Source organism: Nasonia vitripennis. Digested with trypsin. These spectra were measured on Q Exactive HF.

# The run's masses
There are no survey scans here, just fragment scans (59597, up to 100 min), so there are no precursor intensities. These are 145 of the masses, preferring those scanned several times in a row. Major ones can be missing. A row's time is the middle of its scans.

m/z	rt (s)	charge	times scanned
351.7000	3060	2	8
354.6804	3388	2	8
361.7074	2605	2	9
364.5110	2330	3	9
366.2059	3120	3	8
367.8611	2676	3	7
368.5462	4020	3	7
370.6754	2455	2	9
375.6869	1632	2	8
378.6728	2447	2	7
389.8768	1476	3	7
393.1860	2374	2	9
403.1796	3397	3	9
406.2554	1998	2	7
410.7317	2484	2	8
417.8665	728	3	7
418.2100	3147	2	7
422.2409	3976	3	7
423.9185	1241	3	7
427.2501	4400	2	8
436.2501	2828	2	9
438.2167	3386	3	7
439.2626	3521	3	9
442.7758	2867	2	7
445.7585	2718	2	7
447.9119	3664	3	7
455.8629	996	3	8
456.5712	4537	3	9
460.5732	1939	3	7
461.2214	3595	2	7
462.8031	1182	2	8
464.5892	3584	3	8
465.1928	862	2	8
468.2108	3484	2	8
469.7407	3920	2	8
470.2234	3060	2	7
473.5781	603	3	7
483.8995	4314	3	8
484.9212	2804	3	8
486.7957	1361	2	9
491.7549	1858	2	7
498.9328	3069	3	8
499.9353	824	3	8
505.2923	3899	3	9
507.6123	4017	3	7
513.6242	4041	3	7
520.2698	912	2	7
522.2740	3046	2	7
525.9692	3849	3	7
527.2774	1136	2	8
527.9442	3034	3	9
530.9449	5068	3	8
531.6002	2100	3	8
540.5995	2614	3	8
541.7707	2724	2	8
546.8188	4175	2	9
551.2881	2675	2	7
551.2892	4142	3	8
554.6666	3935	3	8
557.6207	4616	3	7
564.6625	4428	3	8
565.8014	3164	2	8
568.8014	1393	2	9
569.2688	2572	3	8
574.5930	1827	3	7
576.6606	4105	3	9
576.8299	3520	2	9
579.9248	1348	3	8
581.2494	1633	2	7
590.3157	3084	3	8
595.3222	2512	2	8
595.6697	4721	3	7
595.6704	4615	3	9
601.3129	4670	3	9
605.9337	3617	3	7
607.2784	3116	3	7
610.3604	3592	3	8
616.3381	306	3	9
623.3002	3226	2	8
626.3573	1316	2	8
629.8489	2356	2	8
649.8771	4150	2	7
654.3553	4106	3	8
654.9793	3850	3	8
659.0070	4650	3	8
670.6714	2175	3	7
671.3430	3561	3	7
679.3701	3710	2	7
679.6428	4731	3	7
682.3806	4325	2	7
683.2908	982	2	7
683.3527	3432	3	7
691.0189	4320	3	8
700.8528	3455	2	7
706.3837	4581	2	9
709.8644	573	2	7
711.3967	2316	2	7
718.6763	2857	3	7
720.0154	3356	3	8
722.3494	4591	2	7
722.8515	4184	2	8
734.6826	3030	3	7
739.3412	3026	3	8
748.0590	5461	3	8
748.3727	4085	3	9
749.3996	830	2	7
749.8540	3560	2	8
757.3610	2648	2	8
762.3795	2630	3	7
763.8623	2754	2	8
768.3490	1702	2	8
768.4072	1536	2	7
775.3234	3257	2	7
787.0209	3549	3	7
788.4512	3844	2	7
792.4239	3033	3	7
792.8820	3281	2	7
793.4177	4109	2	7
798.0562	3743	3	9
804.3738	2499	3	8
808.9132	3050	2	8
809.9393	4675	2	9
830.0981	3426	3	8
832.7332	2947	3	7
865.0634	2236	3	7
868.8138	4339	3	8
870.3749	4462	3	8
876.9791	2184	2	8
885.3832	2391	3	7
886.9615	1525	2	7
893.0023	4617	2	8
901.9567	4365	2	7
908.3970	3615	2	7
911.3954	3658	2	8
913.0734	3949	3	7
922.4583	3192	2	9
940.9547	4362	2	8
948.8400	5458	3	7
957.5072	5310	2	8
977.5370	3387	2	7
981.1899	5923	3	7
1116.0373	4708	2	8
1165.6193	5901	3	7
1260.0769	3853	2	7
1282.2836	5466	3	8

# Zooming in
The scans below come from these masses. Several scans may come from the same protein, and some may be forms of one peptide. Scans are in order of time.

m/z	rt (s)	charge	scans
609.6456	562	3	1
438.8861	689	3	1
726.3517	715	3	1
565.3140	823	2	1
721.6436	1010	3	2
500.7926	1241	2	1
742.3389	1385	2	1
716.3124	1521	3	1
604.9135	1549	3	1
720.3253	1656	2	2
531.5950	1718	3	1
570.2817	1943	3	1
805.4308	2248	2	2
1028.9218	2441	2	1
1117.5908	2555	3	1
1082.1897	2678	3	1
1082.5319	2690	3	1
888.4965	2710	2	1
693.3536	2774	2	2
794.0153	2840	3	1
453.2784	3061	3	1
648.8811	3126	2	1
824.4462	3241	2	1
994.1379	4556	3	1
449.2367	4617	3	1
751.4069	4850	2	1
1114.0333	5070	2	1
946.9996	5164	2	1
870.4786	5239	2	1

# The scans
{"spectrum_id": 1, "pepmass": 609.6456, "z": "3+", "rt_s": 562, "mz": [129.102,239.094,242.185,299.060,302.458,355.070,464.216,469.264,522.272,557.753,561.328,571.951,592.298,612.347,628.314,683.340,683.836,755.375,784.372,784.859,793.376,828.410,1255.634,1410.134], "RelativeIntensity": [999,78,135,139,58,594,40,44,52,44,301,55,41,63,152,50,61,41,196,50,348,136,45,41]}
Putative peptide: LKSDQPDSKTDTINHK
Reliability: fairly high, 90%
Peak identities: 129.102 y1-H2O; 242.185 b2; 522.272 y9++; 571.951 y15+++; 612.347 y5; 628.314 y11++; 683.340 y12-H2O++; 683.836 y12-NH3++; 784.372 b7; 784.859 y14-NH3++; 793.376 y14++; 828.410 y7; 1255.634 y11

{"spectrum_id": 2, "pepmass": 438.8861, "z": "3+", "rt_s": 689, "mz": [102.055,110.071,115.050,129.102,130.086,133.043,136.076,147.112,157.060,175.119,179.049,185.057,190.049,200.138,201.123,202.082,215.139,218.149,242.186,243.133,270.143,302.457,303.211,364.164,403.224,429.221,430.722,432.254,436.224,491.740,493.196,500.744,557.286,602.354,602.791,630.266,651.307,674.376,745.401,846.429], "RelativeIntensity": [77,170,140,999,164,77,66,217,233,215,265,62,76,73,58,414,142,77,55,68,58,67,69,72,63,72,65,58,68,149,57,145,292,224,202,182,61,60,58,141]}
Putative peptide: SNIELKHEGKC[+57.0215]
Reliability: high, 99%
Peak identities: 102.055 imm E; 110.071 imm H; 133.043 imm C(cam); 179.049 y1; 185.057 b2-NH3; 202.082 b2; 364.164 y3; 436.224 y7++; 491.740 y8-H2O++; 500.744 y8++; 557.286 b5; 630.266 y5

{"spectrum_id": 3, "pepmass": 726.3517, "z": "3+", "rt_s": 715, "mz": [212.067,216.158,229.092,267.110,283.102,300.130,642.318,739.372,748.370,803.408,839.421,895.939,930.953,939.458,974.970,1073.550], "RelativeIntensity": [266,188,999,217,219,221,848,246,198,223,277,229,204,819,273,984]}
Putative peptide: NNASNAQTTTTPVKNENGTSK
Reliability: fairly high, 90%
Peak identities: 212.067 b2-NH3; 229.092 b2; 283.102 b3-NH3; 300.130 b3; 739.372 y14++; 803.408 y15++; 895.939 y17++; 930.953 y18-NH3++; 939.458 y18++; 974.970 y19++; 1073.550 y10

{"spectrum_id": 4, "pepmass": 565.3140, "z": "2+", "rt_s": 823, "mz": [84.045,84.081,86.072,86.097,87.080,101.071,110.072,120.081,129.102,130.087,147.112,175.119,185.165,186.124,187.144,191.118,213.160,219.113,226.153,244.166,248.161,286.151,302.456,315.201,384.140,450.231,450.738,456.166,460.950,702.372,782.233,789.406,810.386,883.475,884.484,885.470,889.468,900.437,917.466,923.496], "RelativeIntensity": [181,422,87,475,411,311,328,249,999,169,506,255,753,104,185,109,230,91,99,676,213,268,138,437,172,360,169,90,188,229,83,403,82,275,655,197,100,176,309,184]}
Putative peptide: LVQSTSAQPAK
Reliability: high, 98%
Peak identities: 84.045 imm Q-NH3; 84.081 imm K-NH3; 86.097 imm L/I; 101.071 imm Q; 129.102 y1-H2O; 130.087 y1-NH3; 147.112 y1; 185.165 a2; 213.160 b2; 315.201 y3; 450.231 y9-H2O++; 702.372 y7; 789.406 y8; 900.437 y9-NH3; 917.466 y9

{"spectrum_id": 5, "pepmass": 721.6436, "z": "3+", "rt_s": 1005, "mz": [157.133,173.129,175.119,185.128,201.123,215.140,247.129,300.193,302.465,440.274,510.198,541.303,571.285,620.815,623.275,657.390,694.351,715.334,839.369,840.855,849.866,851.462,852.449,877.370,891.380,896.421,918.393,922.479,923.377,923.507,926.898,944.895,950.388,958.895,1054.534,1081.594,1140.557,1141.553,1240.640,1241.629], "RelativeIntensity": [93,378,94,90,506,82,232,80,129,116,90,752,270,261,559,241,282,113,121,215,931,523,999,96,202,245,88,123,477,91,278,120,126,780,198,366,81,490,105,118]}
Putative peptide: TDTINHKKDNDDDEGM[+15.9949]ALD
Reliability: low, 60%
Peak identities: 247.129 y2; 840.855 b15-H2O++; 849.866 b15++; 923.377 b16++; 950.388 b17-NH3++; 958.895 b17++
Likely interfering peptide: TVVSMAPAQDHKR/2 at m/z 720.38, with 175.119 y1; 201.123 b2; 300.193 b3; 440.274 y3; 922.479 y8; 1140.557 y10

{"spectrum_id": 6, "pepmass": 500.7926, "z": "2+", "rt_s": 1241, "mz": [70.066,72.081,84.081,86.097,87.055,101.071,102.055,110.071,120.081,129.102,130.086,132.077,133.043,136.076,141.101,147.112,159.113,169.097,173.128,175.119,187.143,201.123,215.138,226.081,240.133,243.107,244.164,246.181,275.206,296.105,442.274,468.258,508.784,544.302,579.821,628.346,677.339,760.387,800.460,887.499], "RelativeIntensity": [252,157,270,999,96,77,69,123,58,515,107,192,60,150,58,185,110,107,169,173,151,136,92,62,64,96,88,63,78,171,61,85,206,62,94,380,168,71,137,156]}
Putative peptide: ISGQQQIVK
Reliability: high, 99%
Peak identities: 72.081 imm V; 84.081 imm K-NH3; 86.097 imm L/I; 101.071 imm Q; 129.102 y1-H2O; 130.086 y1-NH3; 147.112 y1; 173.128 a2; 201.123 b2; 240.133 b3-H2O; 244.164 y4++; 246.181 y2; 800.460 y7; 887.499 y8

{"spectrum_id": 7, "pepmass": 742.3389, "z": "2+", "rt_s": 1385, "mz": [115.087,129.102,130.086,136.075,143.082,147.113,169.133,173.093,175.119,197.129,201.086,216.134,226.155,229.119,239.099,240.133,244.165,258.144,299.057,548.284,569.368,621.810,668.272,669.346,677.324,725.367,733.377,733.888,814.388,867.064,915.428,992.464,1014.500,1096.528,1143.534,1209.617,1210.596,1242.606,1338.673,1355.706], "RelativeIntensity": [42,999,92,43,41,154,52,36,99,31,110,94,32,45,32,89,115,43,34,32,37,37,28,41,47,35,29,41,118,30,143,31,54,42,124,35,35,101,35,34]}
Putative peptide: unidentified
Seems to contain ions of: KLVEVTHEC[+57.0215]LQK/2 at m/z 742.40, with 147.113 y1; 548.284 y4; 569.368 b5; 677.324 y5; 814.388 y6; 1014.500 y8; 1355.706 y11

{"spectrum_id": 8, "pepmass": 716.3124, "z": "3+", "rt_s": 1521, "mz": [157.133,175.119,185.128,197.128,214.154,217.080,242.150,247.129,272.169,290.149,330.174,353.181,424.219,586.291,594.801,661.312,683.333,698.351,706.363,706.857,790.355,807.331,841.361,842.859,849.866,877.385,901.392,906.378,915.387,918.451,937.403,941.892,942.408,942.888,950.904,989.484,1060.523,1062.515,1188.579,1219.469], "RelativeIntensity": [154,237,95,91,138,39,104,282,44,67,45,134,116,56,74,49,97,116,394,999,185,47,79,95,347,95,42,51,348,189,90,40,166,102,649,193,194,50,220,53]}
Putative peptide: TDTINHKKDNDDDEGMALD
Reliability: low, 60%
Peak identities: 217.080 b2; 247.129 y2; 849.866 b15++; 906.378 b16-H2O++; 915.387 b16++; 941.892 b17-H2O++; 950.904 b17++
Likely interfering peptide: QLQAAKEELEDR/2 at m/z 715.37, with 175.119 y1; 242.150 b2; 290.149 y2; 661.312 y5; 790.355 y6; 918.451 y7; 1060.523 y9

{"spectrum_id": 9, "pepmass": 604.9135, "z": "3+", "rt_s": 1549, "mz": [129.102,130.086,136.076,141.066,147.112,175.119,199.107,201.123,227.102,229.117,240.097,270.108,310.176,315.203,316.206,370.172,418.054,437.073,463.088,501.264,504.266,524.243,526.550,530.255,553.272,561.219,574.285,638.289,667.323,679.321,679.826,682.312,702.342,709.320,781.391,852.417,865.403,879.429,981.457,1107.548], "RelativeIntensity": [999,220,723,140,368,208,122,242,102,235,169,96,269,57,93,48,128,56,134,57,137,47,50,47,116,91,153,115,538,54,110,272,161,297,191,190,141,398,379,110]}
Putative peptide: no reliable match

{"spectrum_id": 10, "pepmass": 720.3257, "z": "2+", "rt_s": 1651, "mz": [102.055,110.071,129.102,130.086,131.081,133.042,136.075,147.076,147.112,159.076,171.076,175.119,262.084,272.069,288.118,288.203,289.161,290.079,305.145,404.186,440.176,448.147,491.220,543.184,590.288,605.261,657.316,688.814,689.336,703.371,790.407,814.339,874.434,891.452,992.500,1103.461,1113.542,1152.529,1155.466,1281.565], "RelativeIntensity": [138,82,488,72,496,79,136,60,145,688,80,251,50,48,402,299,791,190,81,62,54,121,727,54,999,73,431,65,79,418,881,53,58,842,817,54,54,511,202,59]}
Putative peptide: SAEC[+57.0215]TTSIVSDNR
Reliability: high, 99%
Peak identities: 102.055 imm E; 131.081 a2; 133.042 imm C(cam); 159.076 b2; 175.119 y1; 262.084 internal C[+57.0215]T; 272.069 internal EC[+57.0215]-H2O; 288.118 b3; 289.161 y2; 290.079 internal EC[+57.0215]; 404.186 y3; 448.147 b4; 491.220 y4; 590.288 y5; 703.371 y6; 790.407 y7; 891.452 y8; 992.500 y9; 1152.529 y10; 1281.565 y11

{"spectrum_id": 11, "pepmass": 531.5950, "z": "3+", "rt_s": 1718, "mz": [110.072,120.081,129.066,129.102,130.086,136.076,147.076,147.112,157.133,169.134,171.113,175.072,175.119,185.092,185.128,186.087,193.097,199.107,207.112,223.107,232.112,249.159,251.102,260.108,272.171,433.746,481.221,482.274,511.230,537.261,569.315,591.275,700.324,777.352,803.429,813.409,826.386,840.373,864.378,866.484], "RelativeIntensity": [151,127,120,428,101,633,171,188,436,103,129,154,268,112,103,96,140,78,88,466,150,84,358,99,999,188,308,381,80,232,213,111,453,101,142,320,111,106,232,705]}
Putative peptide: SSSSYSQPSLGTVHR
Reliability: fairly high, 90%
Peak identities: 110.072 imm H; 136.076 imm Y; 147.076 a2; 175.072 b2; 175.119 y1; 433.746 y8++; 569.315 y5; 866.484 y8

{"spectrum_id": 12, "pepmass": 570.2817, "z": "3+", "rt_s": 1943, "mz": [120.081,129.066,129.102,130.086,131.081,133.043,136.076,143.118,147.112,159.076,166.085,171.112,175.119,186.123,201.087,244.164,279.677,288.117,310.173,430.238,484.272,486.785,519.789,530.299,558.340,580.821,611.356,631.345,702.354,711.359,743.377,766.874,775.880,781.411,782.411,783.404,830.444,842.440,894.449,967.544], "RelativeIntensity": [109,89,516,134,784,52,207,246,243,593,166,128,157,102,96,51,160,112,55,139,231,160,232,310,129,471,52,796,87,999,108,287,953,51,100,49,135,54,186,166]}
Against scan 10, the neutral mass is about 269.19 Da heavier. Recurring here: that scan's b2, b3 and y1. Shifted by that mass: that scan's y2 to 558.340 (y4 here).
Putative peptide: SAEC[+57.0215]TTSIVSDNRIR
Reliability: high, 99%
Peak identities: 131.081 a2; 133.043 imm C(cam); 159.076 b2; 175.119 y1; 201.087 internal AE; 279.677 y4++; 288.117 b3; 430.238 y7++; 486.785 y8++; 530.299 y9++; 558.340 y4; 580.821 y10++; 631.345 y11++; 702.354 y12-H2O++; 711.359 y12++; 743.377 y6-NH3; 766.874 y13-H2O++; 775.880 y13++; 842.440 y7-NH3

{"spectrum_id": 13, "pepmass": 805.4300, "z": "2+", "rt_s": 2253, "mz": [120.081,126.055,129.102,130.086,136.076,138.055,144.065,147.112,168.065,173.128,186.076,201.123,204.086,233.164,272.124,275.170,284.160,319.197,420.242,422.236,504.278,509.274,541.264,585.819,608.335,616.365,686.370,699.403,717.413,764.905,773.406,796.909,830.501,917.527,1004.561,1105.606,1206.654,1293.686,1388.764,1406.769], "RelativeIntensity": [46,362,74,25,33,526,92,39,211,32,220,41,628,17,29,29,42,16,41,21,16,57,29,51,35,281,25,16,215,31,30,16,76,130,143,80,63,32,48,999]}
Putative peptide: ISTTSSITPVTTAK and O-linked sugar of composition HexNAc1 (+203.079 Da), position not fixed by the fragments
Reliability: fairly high, 90%
Peak identities: 129.102 y1-H2O; 130.086 y1-NH3; 138.055 HexNAc fragment; 144.065 HexNAc fragment; 147.112 y1; 168.065 HexNAc-2H2O; 173.128 a2; 186.076 HexNAc-H2O; 201.123 b2; 204.086 HexNAc; 284.160 b3-H2O; 319.197 y3; 420.242 y4; 616.365 y6; 699.403 y7-H2O; 717.413 y7; 773.406 b8-H2O; 830.501 y8; 917.527 y9; 1004.561 y10; 1105.606 y11; 1206.654 y12; 1293.686 y13; 1406.769 Y0

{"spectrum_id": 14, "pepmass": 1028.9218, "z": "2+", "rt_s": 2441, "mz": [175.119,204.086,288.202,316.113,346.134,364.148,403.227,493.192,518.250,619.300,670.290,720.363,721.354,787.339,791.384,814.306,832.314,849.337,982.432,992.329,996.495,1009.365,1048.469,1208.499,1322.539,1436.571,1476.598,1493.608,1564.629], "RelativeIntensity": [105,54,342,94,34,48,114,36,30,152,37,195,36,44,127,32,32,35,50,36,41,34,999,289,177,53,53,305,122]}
Putative peptide: FTDEAGNNC[+57.0215]PC[+57.0215]ATTDDLR
Reliability: high, 99%
Peak identities: 175.119 y1; 288.202 y2; 316.113 internal DEA; 346.134 b3-H2O; 364.148 b3; 403.227 y3; 493.192 b4; 518.250 y4; 619.300 y5; 791.384 y7; 832.314 b8-NH3; 849.337 b8; 992.329 b9-NH3; 1009.365 b9; 1048.469 y9; 1208.499 y10; 1322.539 y11; 1436.571 y12; 1476.598 y13-NH3; 1493.608 y13; 1564.629 y14

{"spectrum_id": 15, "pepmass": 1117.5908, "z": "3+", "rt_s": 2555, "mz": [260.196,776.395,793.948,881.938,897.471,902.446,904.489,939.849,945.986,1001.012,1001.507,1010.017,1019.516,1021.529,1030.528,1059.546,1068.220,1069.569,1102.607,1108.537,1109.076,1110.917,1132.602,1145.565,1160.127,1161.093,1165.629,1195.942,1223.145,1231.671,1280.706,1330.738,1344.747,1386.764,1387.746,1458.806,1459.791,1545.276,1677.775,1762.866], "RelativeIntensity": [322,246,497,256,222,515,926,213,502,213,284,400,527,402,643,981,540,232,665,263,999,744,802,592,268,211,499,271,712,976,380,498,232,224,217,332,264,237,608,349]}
Putative peptide: none found

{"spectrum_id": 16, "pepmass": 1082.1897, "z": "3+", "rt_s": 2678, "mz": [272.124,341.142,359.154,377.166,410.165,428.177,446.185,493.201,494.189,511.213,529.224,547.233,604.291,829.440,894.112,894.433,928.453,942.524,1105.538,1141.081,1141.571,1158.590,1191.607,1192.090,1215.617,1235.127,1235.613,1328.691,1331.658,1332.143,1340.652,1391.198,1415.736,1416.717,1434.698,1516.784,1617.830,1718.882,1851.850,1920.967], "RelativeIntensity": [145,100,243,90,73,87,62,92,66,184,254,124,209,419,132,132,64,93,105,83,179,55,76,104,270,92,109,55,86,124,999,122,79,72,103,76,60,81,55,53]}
Putative peptide: STTSSTPNSTASTTTTTTTSIGSEIPKPTGSDK
Reliability: high, 99%
Peak identities: 272.124 b3-H2O; 359.154 b4-H2O; 377.166 b4; 446.185 b5-H2O; 547.233 b6-H2O; 604.291 y6; 829.440 y8; 942.524 y9; 1105.538 y22++; 1141.081 y23++; 1141.571 y11-NH3; 1158.590 y11; 1191.607 y24++; 1215.617 y12; 1235.127 y25++; 1328.691 y13; 1331.658 y27-H2O++; 1332.143 y27-NH3++; 1340.652 y27++; 1391.198 y28++; 1415.736 y14; 1434.698 y29++; 1516.784 y15; 1617.830 y16; 1718.882 y17; 1920.967 y19

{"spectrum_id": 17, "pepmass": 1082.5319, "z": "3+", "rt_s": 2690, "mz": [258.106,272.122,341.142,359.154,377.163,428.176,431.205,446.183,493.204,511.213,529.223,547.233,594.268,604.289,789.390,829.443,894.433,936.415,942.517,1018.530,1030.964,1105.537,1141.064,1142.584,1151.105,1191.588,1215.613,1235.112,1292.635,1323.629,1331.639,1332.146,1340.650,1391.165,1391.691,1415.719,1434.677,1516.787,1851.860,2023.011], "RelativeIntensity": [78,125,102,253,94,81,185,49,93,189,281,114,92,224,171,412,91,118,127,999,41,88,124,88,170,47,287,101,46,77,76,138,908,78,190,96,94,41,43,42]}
Putative peptide: STTSSTPNSTASTTTTTTTSIGSEIPKPTGSDK selected as M+1
Reliability: fairly high, 90%
Peak identities: 272.122 b3-H2O; 359.154 b4-H2O; 377.163 b4; 446.183 b5-H2O; 547.233 b6-H2O; 604.289 y6; 829.443 y8; 942.517 y9; 1105.537 y22++; 1141.064 y23++; 1191.588 y24++; 1215.613 y12; 1235.112 y25++; 1331.639 y27-H2O++; 1332.146 y27-NH3++; 1340.650 y27++; 1391.165 y28++; 1415.719 y14; 1434.677 y29++; 1516.787 y15

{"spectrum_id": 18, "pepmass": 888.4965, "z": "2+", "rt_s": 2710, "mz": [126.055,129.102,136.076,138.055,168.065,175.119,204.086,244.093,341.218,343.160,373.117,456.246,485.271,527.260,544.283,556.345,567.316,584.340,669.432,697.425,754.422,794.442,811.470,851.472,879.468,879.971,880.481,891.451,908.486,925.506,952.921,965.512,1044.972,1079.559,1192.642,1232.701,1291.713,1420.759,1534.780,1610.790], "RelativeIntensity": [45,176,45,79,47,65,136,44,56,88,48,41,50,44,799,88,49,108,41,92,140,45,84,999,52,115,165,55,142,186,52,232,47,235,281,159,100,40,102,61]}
Putative peptide: KINEVLNNPPIPGSQR
Reliability: high, 99%
Peak identities: 175.119 y1; 244.093 internal NE; 343.160 internal NEV; 456.246 internal INEV; 485.271 b4; 527.260 y5-NH3; 544.283 y5; 556.345 a5; 567.316 b5-NH3; 584.340 b5; 669.432 a6; 697.425 b6; 754.422 y7; 794.442 b7-NH3; 811.470 b7; 851.472 y8; 879.971 precursor-NH3++; 908.486 b8-NH3; 925.506 b8; 965.512 y9; 1079.559 y10; 1192.642 y11; 1232.701 b11; 1291.713 y12; 1420.759 y13; 1534.780 y14

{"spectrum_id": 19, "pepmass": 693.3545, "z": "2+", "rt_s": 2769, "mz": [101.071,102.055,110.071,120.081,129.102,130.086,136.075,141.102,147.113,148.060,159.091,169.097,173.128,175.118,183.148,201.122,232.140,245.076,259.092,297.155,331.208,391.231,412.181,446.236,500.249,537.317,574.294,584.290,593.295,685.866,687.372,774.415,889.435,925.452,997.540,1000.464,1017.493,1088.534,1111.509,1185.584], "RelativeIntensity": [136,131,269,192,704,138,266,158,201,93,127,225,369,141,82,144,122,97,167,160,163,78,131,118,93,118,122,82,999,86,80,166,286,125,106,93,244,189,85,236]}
Putative peptide: SLPAQDSLQDVGR
Reliability: high, 99%
Peak identities: 101.071 imm Q; 141.102 internal PA-CO; 169.097 internal PA; 173.128 a2; 175.118 y1; 201.122 b2; 232.140 y2; 297.155 internal PAQ; 331.208 y3; 412.181 internal PAQD; 446.236 y4; 500.249 y9-H2O++; 574.294 y5; 584.290 y11-H2O++; 593.295 y11++; 687.372 y6; 774.415 y7; 889.435 y8; 1000.464 y9-NH3; 1017.493 y9; 1088.534 y10; 1185.584 y11

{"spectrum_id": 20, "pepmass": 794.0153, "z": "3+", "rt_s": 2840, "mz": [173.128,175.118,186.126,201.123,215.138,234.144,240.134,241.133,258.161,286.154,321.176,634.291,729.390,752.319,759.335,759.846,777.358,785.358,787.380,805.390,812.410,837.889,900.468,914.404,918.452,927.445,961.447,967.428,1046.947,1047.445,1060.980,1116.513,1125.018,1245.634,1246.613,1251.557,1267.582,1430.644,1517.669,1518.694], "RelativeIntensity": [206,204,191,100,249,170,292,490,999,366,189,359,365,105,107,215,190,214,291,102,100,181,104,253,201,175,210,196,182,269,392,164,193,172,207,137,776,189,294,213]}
Putative peptide: WVC[+57.0215]GSDGVSYPNAAHLNC[+57.0215]ENK selected as M+2
Reliability: fairly high, 90%
Peak identities: 258.161 a2; 286.154 b2; 634.291 y11++; 759.335 y13++; 777.358 y6; 914.404 y7; 967.428 y8-H2O; 1046.947 y19++; 1047.445 y19++ M+1; 1267.582 y11; 1430.644 y12; 1517.669 y13

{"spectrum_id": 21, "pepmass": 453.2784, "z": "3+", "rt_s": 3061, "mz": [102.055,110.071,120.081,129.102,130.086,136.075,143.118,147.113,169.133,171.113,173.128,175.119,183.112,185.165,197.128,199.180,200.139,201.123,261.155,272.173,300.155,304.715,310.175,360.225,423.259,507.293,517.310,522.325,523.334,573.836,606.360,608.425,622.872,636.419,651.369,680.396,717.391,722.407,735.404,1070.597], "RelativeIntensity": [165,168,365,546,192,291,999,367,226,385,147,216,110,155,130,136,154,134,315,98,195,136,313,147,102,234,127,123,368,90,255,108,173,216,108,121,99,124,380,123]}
Putative peptide: LVRPGIAEVIYK
Reliability: high, 99%
Peak identities: 102.055 imm E; 129.102 y1-H2O; 130.086 y1-NH3; 136.075 imm Y; 147.113 y1; 185.165 a2; 300.155 internal AEV; 310.175 y2; 423.259 y3; 522.325 y4; 523.334 b5; 606.360 b11++; 608.425 a6; 622.872 y11++; 636.419 b6; 651.369 y5; 722.407 y6

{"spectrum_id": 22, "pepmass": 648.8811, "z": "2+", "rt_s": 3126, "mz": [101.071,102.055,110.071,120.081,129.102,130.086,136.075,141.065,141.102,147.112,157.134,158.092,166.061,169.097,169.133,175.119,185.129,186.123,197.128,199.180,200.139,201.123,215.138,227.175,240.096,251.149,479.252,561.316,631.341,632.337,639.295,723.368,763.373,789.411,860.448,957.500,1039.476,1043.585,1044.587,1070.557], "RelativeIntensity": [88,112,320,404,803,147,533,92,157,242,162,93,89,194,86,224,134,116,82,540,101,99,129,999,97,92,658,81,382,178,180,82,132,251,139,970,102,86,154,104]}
Putative peptide: LIIPASAPVGGSSK
Reliability: fairly high, 90%
Peak identities: 129.102 y1-H2O; 130.086 y1-NH3; 141.102 internal PA-CO; 147.112 y1; 169.097 internal PA; 169.133 internal PV-CO; 197.128 internal PV; 199.180 a2; 227.175 b2; 479.252 y11++; 631.341 y7; 789.411 y9; 860.448 y10; 957.500 y11

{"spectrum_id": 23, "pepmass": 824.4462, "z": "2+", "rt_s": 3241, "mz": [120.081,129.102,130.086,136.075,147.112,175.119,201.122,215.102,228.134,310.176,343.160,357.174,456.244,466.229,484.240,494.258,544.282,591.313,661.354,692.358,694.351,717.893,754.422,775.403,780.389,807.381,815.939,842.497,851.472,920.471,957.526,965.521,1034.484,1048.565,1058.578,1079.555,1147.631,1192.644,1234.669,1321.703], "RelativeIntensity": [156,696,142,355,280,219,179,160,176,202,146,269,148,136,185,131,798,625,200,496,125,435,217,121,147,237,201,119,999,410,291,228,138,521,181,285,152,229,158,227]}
Against scan 18, this peptide measures about 128.10 Da lighter. Recurring here: scan 18's y1, y5, y7, y8, y9, y10 and y11. Shifted by that mass: scan 18's b4 to 357.174 (b3 here), b5 to 456.244 (b4 here).
Putative peptide: INEVLNNPPIPGSQR
Reliability: high, 99%
Peak identities: 175.119 y1; 228.134 b2; 343.160 internal NEV; 357.174 b3; 456.244 b4; 544.282 y5; 754.422 y7; 780.389 b7-NH3; 815.939 precursor-NH3++; 851.472 y8; 965.521 y9; 1079.555 y10; 1192.644 y11
Likely interfering peptide: VDISSVKLDTPPSYK/2 at m/z 824.94, with 147.112 y1; 215.102 b2; 310.176 y2; 494.258 y4; 591.313 y5; 692.358 y6; 807.381 y7; 842.497 b8; 920.471 y8; 957.526 b9; 1048.565 y9; 1147.631 y10; 1234.669 y11; 1321.703 y12

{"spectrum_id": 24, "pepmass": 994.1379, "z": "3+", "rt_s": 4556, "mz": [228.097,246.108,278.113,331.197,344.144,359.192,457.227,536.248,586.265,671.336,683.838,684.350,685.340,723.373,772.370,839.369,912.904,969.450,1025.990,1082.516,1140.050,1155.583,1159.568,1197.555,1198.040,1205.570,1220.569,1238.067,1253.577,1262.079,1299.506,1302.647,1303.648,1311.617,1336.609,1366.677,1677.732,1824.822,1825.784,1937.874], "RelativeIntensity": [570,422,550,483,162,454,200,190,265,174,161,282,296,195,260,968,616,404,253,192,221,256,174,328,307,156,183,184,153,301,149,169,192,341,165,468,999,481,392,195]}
Putative peptide: STGIVEDDLIIFPEDC[+57.0215]EFKHVTQC[+57.0215]K
Reliability: high, 99%
Peak identities: 228.097 b3-H2O; 246.108 b3; 331.197 a4; 344.144 internal VED; 359.192 b4; 457.227 internal IVED; 536.248 y4; 772.370 y6; 839.369 y13++; 912.904 y14++; 969.450 y15++; 1025.990 y16++; 1140.050 y18++; 1197.555 y19++; 1262.079 y20++; 1311.617 y21++; 1336.609 y10; 1677.732 y13; 1937.874 y15

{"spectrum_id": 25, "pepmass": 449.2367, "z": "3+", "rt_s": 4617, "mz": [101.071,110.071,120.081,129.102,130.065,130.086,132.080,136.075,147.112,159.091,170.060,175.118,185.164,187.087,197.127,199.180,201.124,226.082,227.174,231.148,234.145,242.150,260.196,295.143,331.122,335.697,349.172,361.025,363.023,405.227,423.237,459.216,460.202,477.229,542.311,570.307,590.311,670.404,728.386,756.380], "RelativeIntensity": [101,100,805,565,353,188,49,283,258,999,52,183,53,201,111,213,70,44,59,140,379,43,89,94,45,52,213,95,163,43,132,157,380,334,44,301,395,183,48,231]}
Putative peptide: KFFFWLQDSK
Reliability: high, 99%
Peak identities: 101.071 imm Q; 120.081 imm F; 129.102 y1-H2O; 130.086 y1-NH3; 147.112 y1; 159.091 imm W; 234.145 y2; 242.150 internal LQ; 295.143 internal FF; 331.122 internal QDS; 349.172 y3; 405.227 b3-H2O; 423.237 b3; 459.216 y4-H2O; 460.202 y4-NH3; 477.229 y4; 542.311 a4; 570.307 b4; 590.311 y5; 728.386 a5; 756.380 b5

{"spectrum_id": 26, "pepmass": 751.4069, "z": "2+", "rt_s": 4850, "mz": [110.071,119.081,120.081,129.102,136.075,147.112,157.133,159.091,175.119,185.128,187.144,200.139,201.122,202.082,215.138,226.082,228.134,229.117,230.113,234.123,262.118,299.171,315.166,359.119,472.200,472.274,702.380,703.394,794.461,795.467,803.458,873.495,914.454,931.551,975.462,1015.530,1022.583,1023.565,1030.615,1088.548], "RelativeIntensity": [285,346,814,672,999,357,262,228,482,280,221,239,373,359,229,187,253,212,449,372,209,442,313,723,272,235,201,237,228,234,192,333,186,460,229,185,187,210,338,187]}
Putative peptide: [+42.0106]-SNDLVSLDDIIKK
Reliability: low, 60%
Peak identities: 129.102 y1-H2O; 147.112 y1; 226.082 b2-H2O; 359.119 b3; 472.200 b4; 931.551 y8; 1030.615 y9

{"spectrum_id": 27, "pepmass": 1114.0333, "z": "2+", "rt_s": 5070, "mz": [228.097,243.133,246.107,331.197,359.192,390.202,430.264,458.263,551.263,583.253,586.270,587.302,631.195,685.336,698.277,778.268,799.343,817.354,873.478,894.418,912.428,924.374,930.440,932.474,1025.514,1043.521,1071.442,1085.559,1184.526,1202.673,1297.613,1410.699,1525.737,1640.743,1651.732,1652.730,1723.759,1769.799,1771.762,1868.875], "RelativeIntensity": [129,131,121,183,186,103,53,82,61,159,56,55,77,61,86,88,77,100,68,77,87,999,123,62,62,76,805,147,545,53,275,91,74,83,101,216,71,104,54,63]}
Against scan 24, the neutral mass is about 753.34 Da lighter. Shared peaks include that scan's b3 and b4. Shifted by that mass: scan 24's y13 to 924.374 (y7 here), y15 to 1184.526 (y9 here).
Putative peptide: STGIVEDDLIIFPEDC[+57.0215]EFK
Reliability: high, 99%
Peak identities: 228.097 b3-H2O; 246.107 b3; 331.197 a4; 359.192 b4; 430.264 a5; 458.263 b5; 583.253 y4; 587.302 b6; 698.277 y5; 778.268 internal PEDC[+57.0215]EF; 799.343 b8-H2O; 817.354 b8; 912.428 b9-H2O; 924.374 y7; 930.440 b9; 1025.514 b10-H2O; 1043.521 b10; 1071.442 y8; 1184.526 y9; 1297.613 y10; 1410.699 y11; 1525.737 y12; 1640.743 y13; 1769.799 y14; 1868.875 y15

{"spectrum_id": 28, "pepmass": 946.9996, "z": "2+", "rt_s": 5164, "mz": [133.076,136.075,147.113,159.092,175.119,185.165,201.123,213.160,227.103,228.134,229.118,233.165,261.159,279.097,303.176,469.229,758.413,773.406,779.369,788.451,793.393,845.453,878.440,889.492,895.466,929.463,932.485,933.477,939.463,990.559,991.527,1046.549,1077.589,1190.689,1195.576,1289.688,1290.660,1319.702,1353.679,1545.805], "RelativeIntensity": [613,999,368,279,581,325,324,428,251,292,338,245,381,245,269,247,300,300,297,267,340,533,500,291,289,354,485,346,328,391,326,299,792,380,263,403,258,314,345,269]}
Putative peptide: IFSPEELSTTLSSVVAGR
Reliability: high, 99%
Peak identities: 175.119 y1; 228.134 internal VAG; 233.165 a2; 261.159 b2; 303.176 y3; 469.229 internal PEEL; 773.406 y15++; 788.451 y8; 990.559 y10; 1077.589 y11; 1190.689 y12; 1319.702 y13; 1545.805 y15

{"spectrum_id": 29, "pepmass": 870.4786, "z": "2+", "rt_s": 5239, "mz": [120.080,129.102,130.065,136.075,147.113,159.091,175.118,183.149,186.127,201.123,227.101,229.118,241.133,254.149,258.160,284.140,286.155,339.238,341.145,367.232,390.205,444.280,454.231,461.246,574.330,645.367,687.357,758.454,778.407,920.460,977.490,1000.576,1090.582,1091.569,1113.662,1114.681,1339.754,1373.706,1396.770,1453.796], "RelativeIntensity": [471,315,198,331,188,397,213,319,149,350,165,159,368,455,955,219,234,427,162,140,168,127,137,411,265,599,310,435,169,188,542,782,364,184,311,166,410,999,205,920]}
Putative peptide: VGPLPWLGPFTDEALK
Reliability: fairly high, 90%
Peak identities: 120.080 imm F; 129.102 a2; 147.113 y1; 159.091 imm W; 254.149 b3; 339.238 a4; 367.232 b4; 687.357 y12++; 977.490 y9; 1090.582 y10; 1373.706 y12
Likely interfering peptide: WVGGPEIELIAIATGGR/2 at m/z 869.98, with 175.118 y1; 286.155 b2; 461.246 y5; 574.330 y6; 645.367 y7; 758.454 y8; 1000.576 y10; 1113.662 y11; 1339.754 y13; 1396.770 y14; 1453.796 y15

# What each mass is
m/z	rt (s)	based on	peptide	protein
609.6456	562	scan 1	LKSDQPDSKTDTINHK	Proteasomal ubiquitin receptor ADRM1 homolog (A0A7M7QEB7)
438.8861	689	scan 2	SNIELKHEGKC[+57.0215]	Kazal-like domain-containing protein (A0A7M7GE40)
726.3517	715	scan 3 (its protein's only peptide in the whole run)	NNASNAQTTTTPVKNENGTSK	DDB1- and CUL4-associated factor 1 (A0A7M7H9N5) (rests on one peptide)
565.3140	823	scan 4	LVQSTSAQPAK	CRC domain-containing protein (A0A7M7LRN9)
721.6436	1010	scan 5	TDTINHKKDNDDDEGM[+15.9949]ALD (uncertain)	Proteasomal ubiquitin receptor ADRM1 homolog (A0A7M7QEB7), if the peptide is right
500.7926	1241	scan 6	ISGQQQIVK	CRC domain-containing protein (A0A7M7LRN9)
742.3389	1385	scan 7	unknown	-
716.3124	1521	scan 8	TDTINHKKDNDDDEGMALD (uncertain)	Proteasomal ubiquitin receptor ADRM1 homolog (A0A7M7QEB7), if the peptide is right
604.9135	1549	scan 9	unknown	-
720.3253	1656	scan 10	SAEC[+57.0215]TTSIVSDNR	Proteasomal ubiquitin receptor ADRM1 homolog (A0A7M7QEB7)
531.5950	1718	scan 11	SSSSYSQPSLGTVHR	RRM domain-containing protein (A0A7M7LL93)
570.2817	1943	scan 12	SAEC[+57.0215]TTSIVSDNRIR	Proteasomal ubiquitin receptor ADRM1 homolog (A0A7M7QEB7)
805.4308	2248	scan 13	ISTTSSITPVTTAK and O-linked sugar of composition HexNAc1 (+203.079 Da), position not fixed by the fragments	Proteasomal ubiquitin receptor ADRM1 homolog (A0A7M7QEB7)
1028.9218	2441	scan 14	FTDEAGNNC[+57.0215]PC[+57.0215]ATTDDLR	Kazal-like domain-containing protein (A0A7M7GE40)
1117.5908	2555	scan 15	unknown	-
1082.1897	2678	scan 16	STTSSTPNSTASTTTTTTTSIGSEIPKPTGSDK	Proteasomal ubiquitin receptor ADRM1 homolog (A0A7M7QEB7)
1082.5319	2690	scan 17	STTSSTPNSTASTTTTTTTSIGSEIPKPTGSDK selected as M+1	Proteasomal ubiquitin receptor ADRM1 homolog (A0A7M7QEB7)
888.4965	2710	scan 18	KINEVLNNPPIPGSQR	Proteasomal ubiquitin receptor ADRM1 homolog (A0A7M7QEB7)
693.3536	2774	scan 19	SLPAQDSLQDVGR	Uncharacterized protein (A0A7M7Q2G4)
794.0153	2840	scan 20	WVC[+57.0215]GSDGVSYPNAAHLNC[+57.0215]ENK selected as M+2	Kazal-like domain-containing protein (A0A7M7GE40)
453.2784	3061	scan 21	LVRPGIAEVIYK	RRM domain-containing protein (A0A7M7LL93)
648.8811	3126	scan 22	LIIPASAPVGGSSK	CRC domain-containing protein (A0A7M7LRN9)
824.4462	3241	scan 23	INEVLNNPPIPGSQR	Proteasomal ubiquitin receptor ADRM1 homolog (A0A7M7QEB7)
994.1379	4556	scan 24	STGIVEDDLIIFPEDC[+57.0215]EFKHVTQC[+57.0215]K	Proteasomal ubiquitin receptor ADRM1 homolog (A0A7M7QEB7)
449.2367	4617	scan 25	KFFFWLQDSK	Proteasomal ubiquitin receptor ADRM1 homolog (A0A7M7QEB7)
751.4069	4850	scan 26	[+42.0106]-SNDLVSLDDIIKK (uncertain)	RRM domain-containing protein (A0A7M7LL93), if the peptide is right
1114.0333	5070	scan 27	STGIVEDDLIIFPEDC[+57.0215]EFK	Proteasomal ubiquitin receptor ADRM1 homolog (A0A7M7QEB7)
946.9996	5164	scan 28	IFSPEELSTTLSSVVAGR	Uncharacterized protein (A0A7M7Q2G4)
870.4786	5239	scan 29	VGPLPWLGPFTDEALK	Ferrochelatase (A0A7M7G4K2)

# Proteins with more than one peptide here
- Scans 1, 10, 12, 13, 16, 17, 18, 23, 24, 25 and 27: 10 peptides of Proteasomal ubiquitin receptor ADRM1 homolog (A0A7M7QEB7). These scans cover residues 61-85, 100-109, 119-134, 186-232, 238-252 and 398-413 of its 425 residues. Scans 5 and 8 may belong here too.
- Scans 2, 14 and 20: 3 peptides of Kazal-like domain-containing protein (A0A7M7GE40). These scans cover residues 24-62 and 66-76 of its 76 residues.
- Scans 4, 6 and 22: 3 peptides of CRC domain-containing protein (100123709, A0A7M7LRN9). These scans cover residues 321-331, 454-462 and 489-502 of its 818 residues.
- Scans 11 and 21: 2 peptides of RRM domain-containing protein (A0A7M7LL93). These scans cover residues 363-374 and 423-437 of its 442 residues. Scan 26 may belong here too.
- Scans 19 and 28: 2 peptides of Uncharacterized protein (A0A7M7Q2G4). These scans cover residues 2123-2135 and 2180-2197 of its 2298 residues.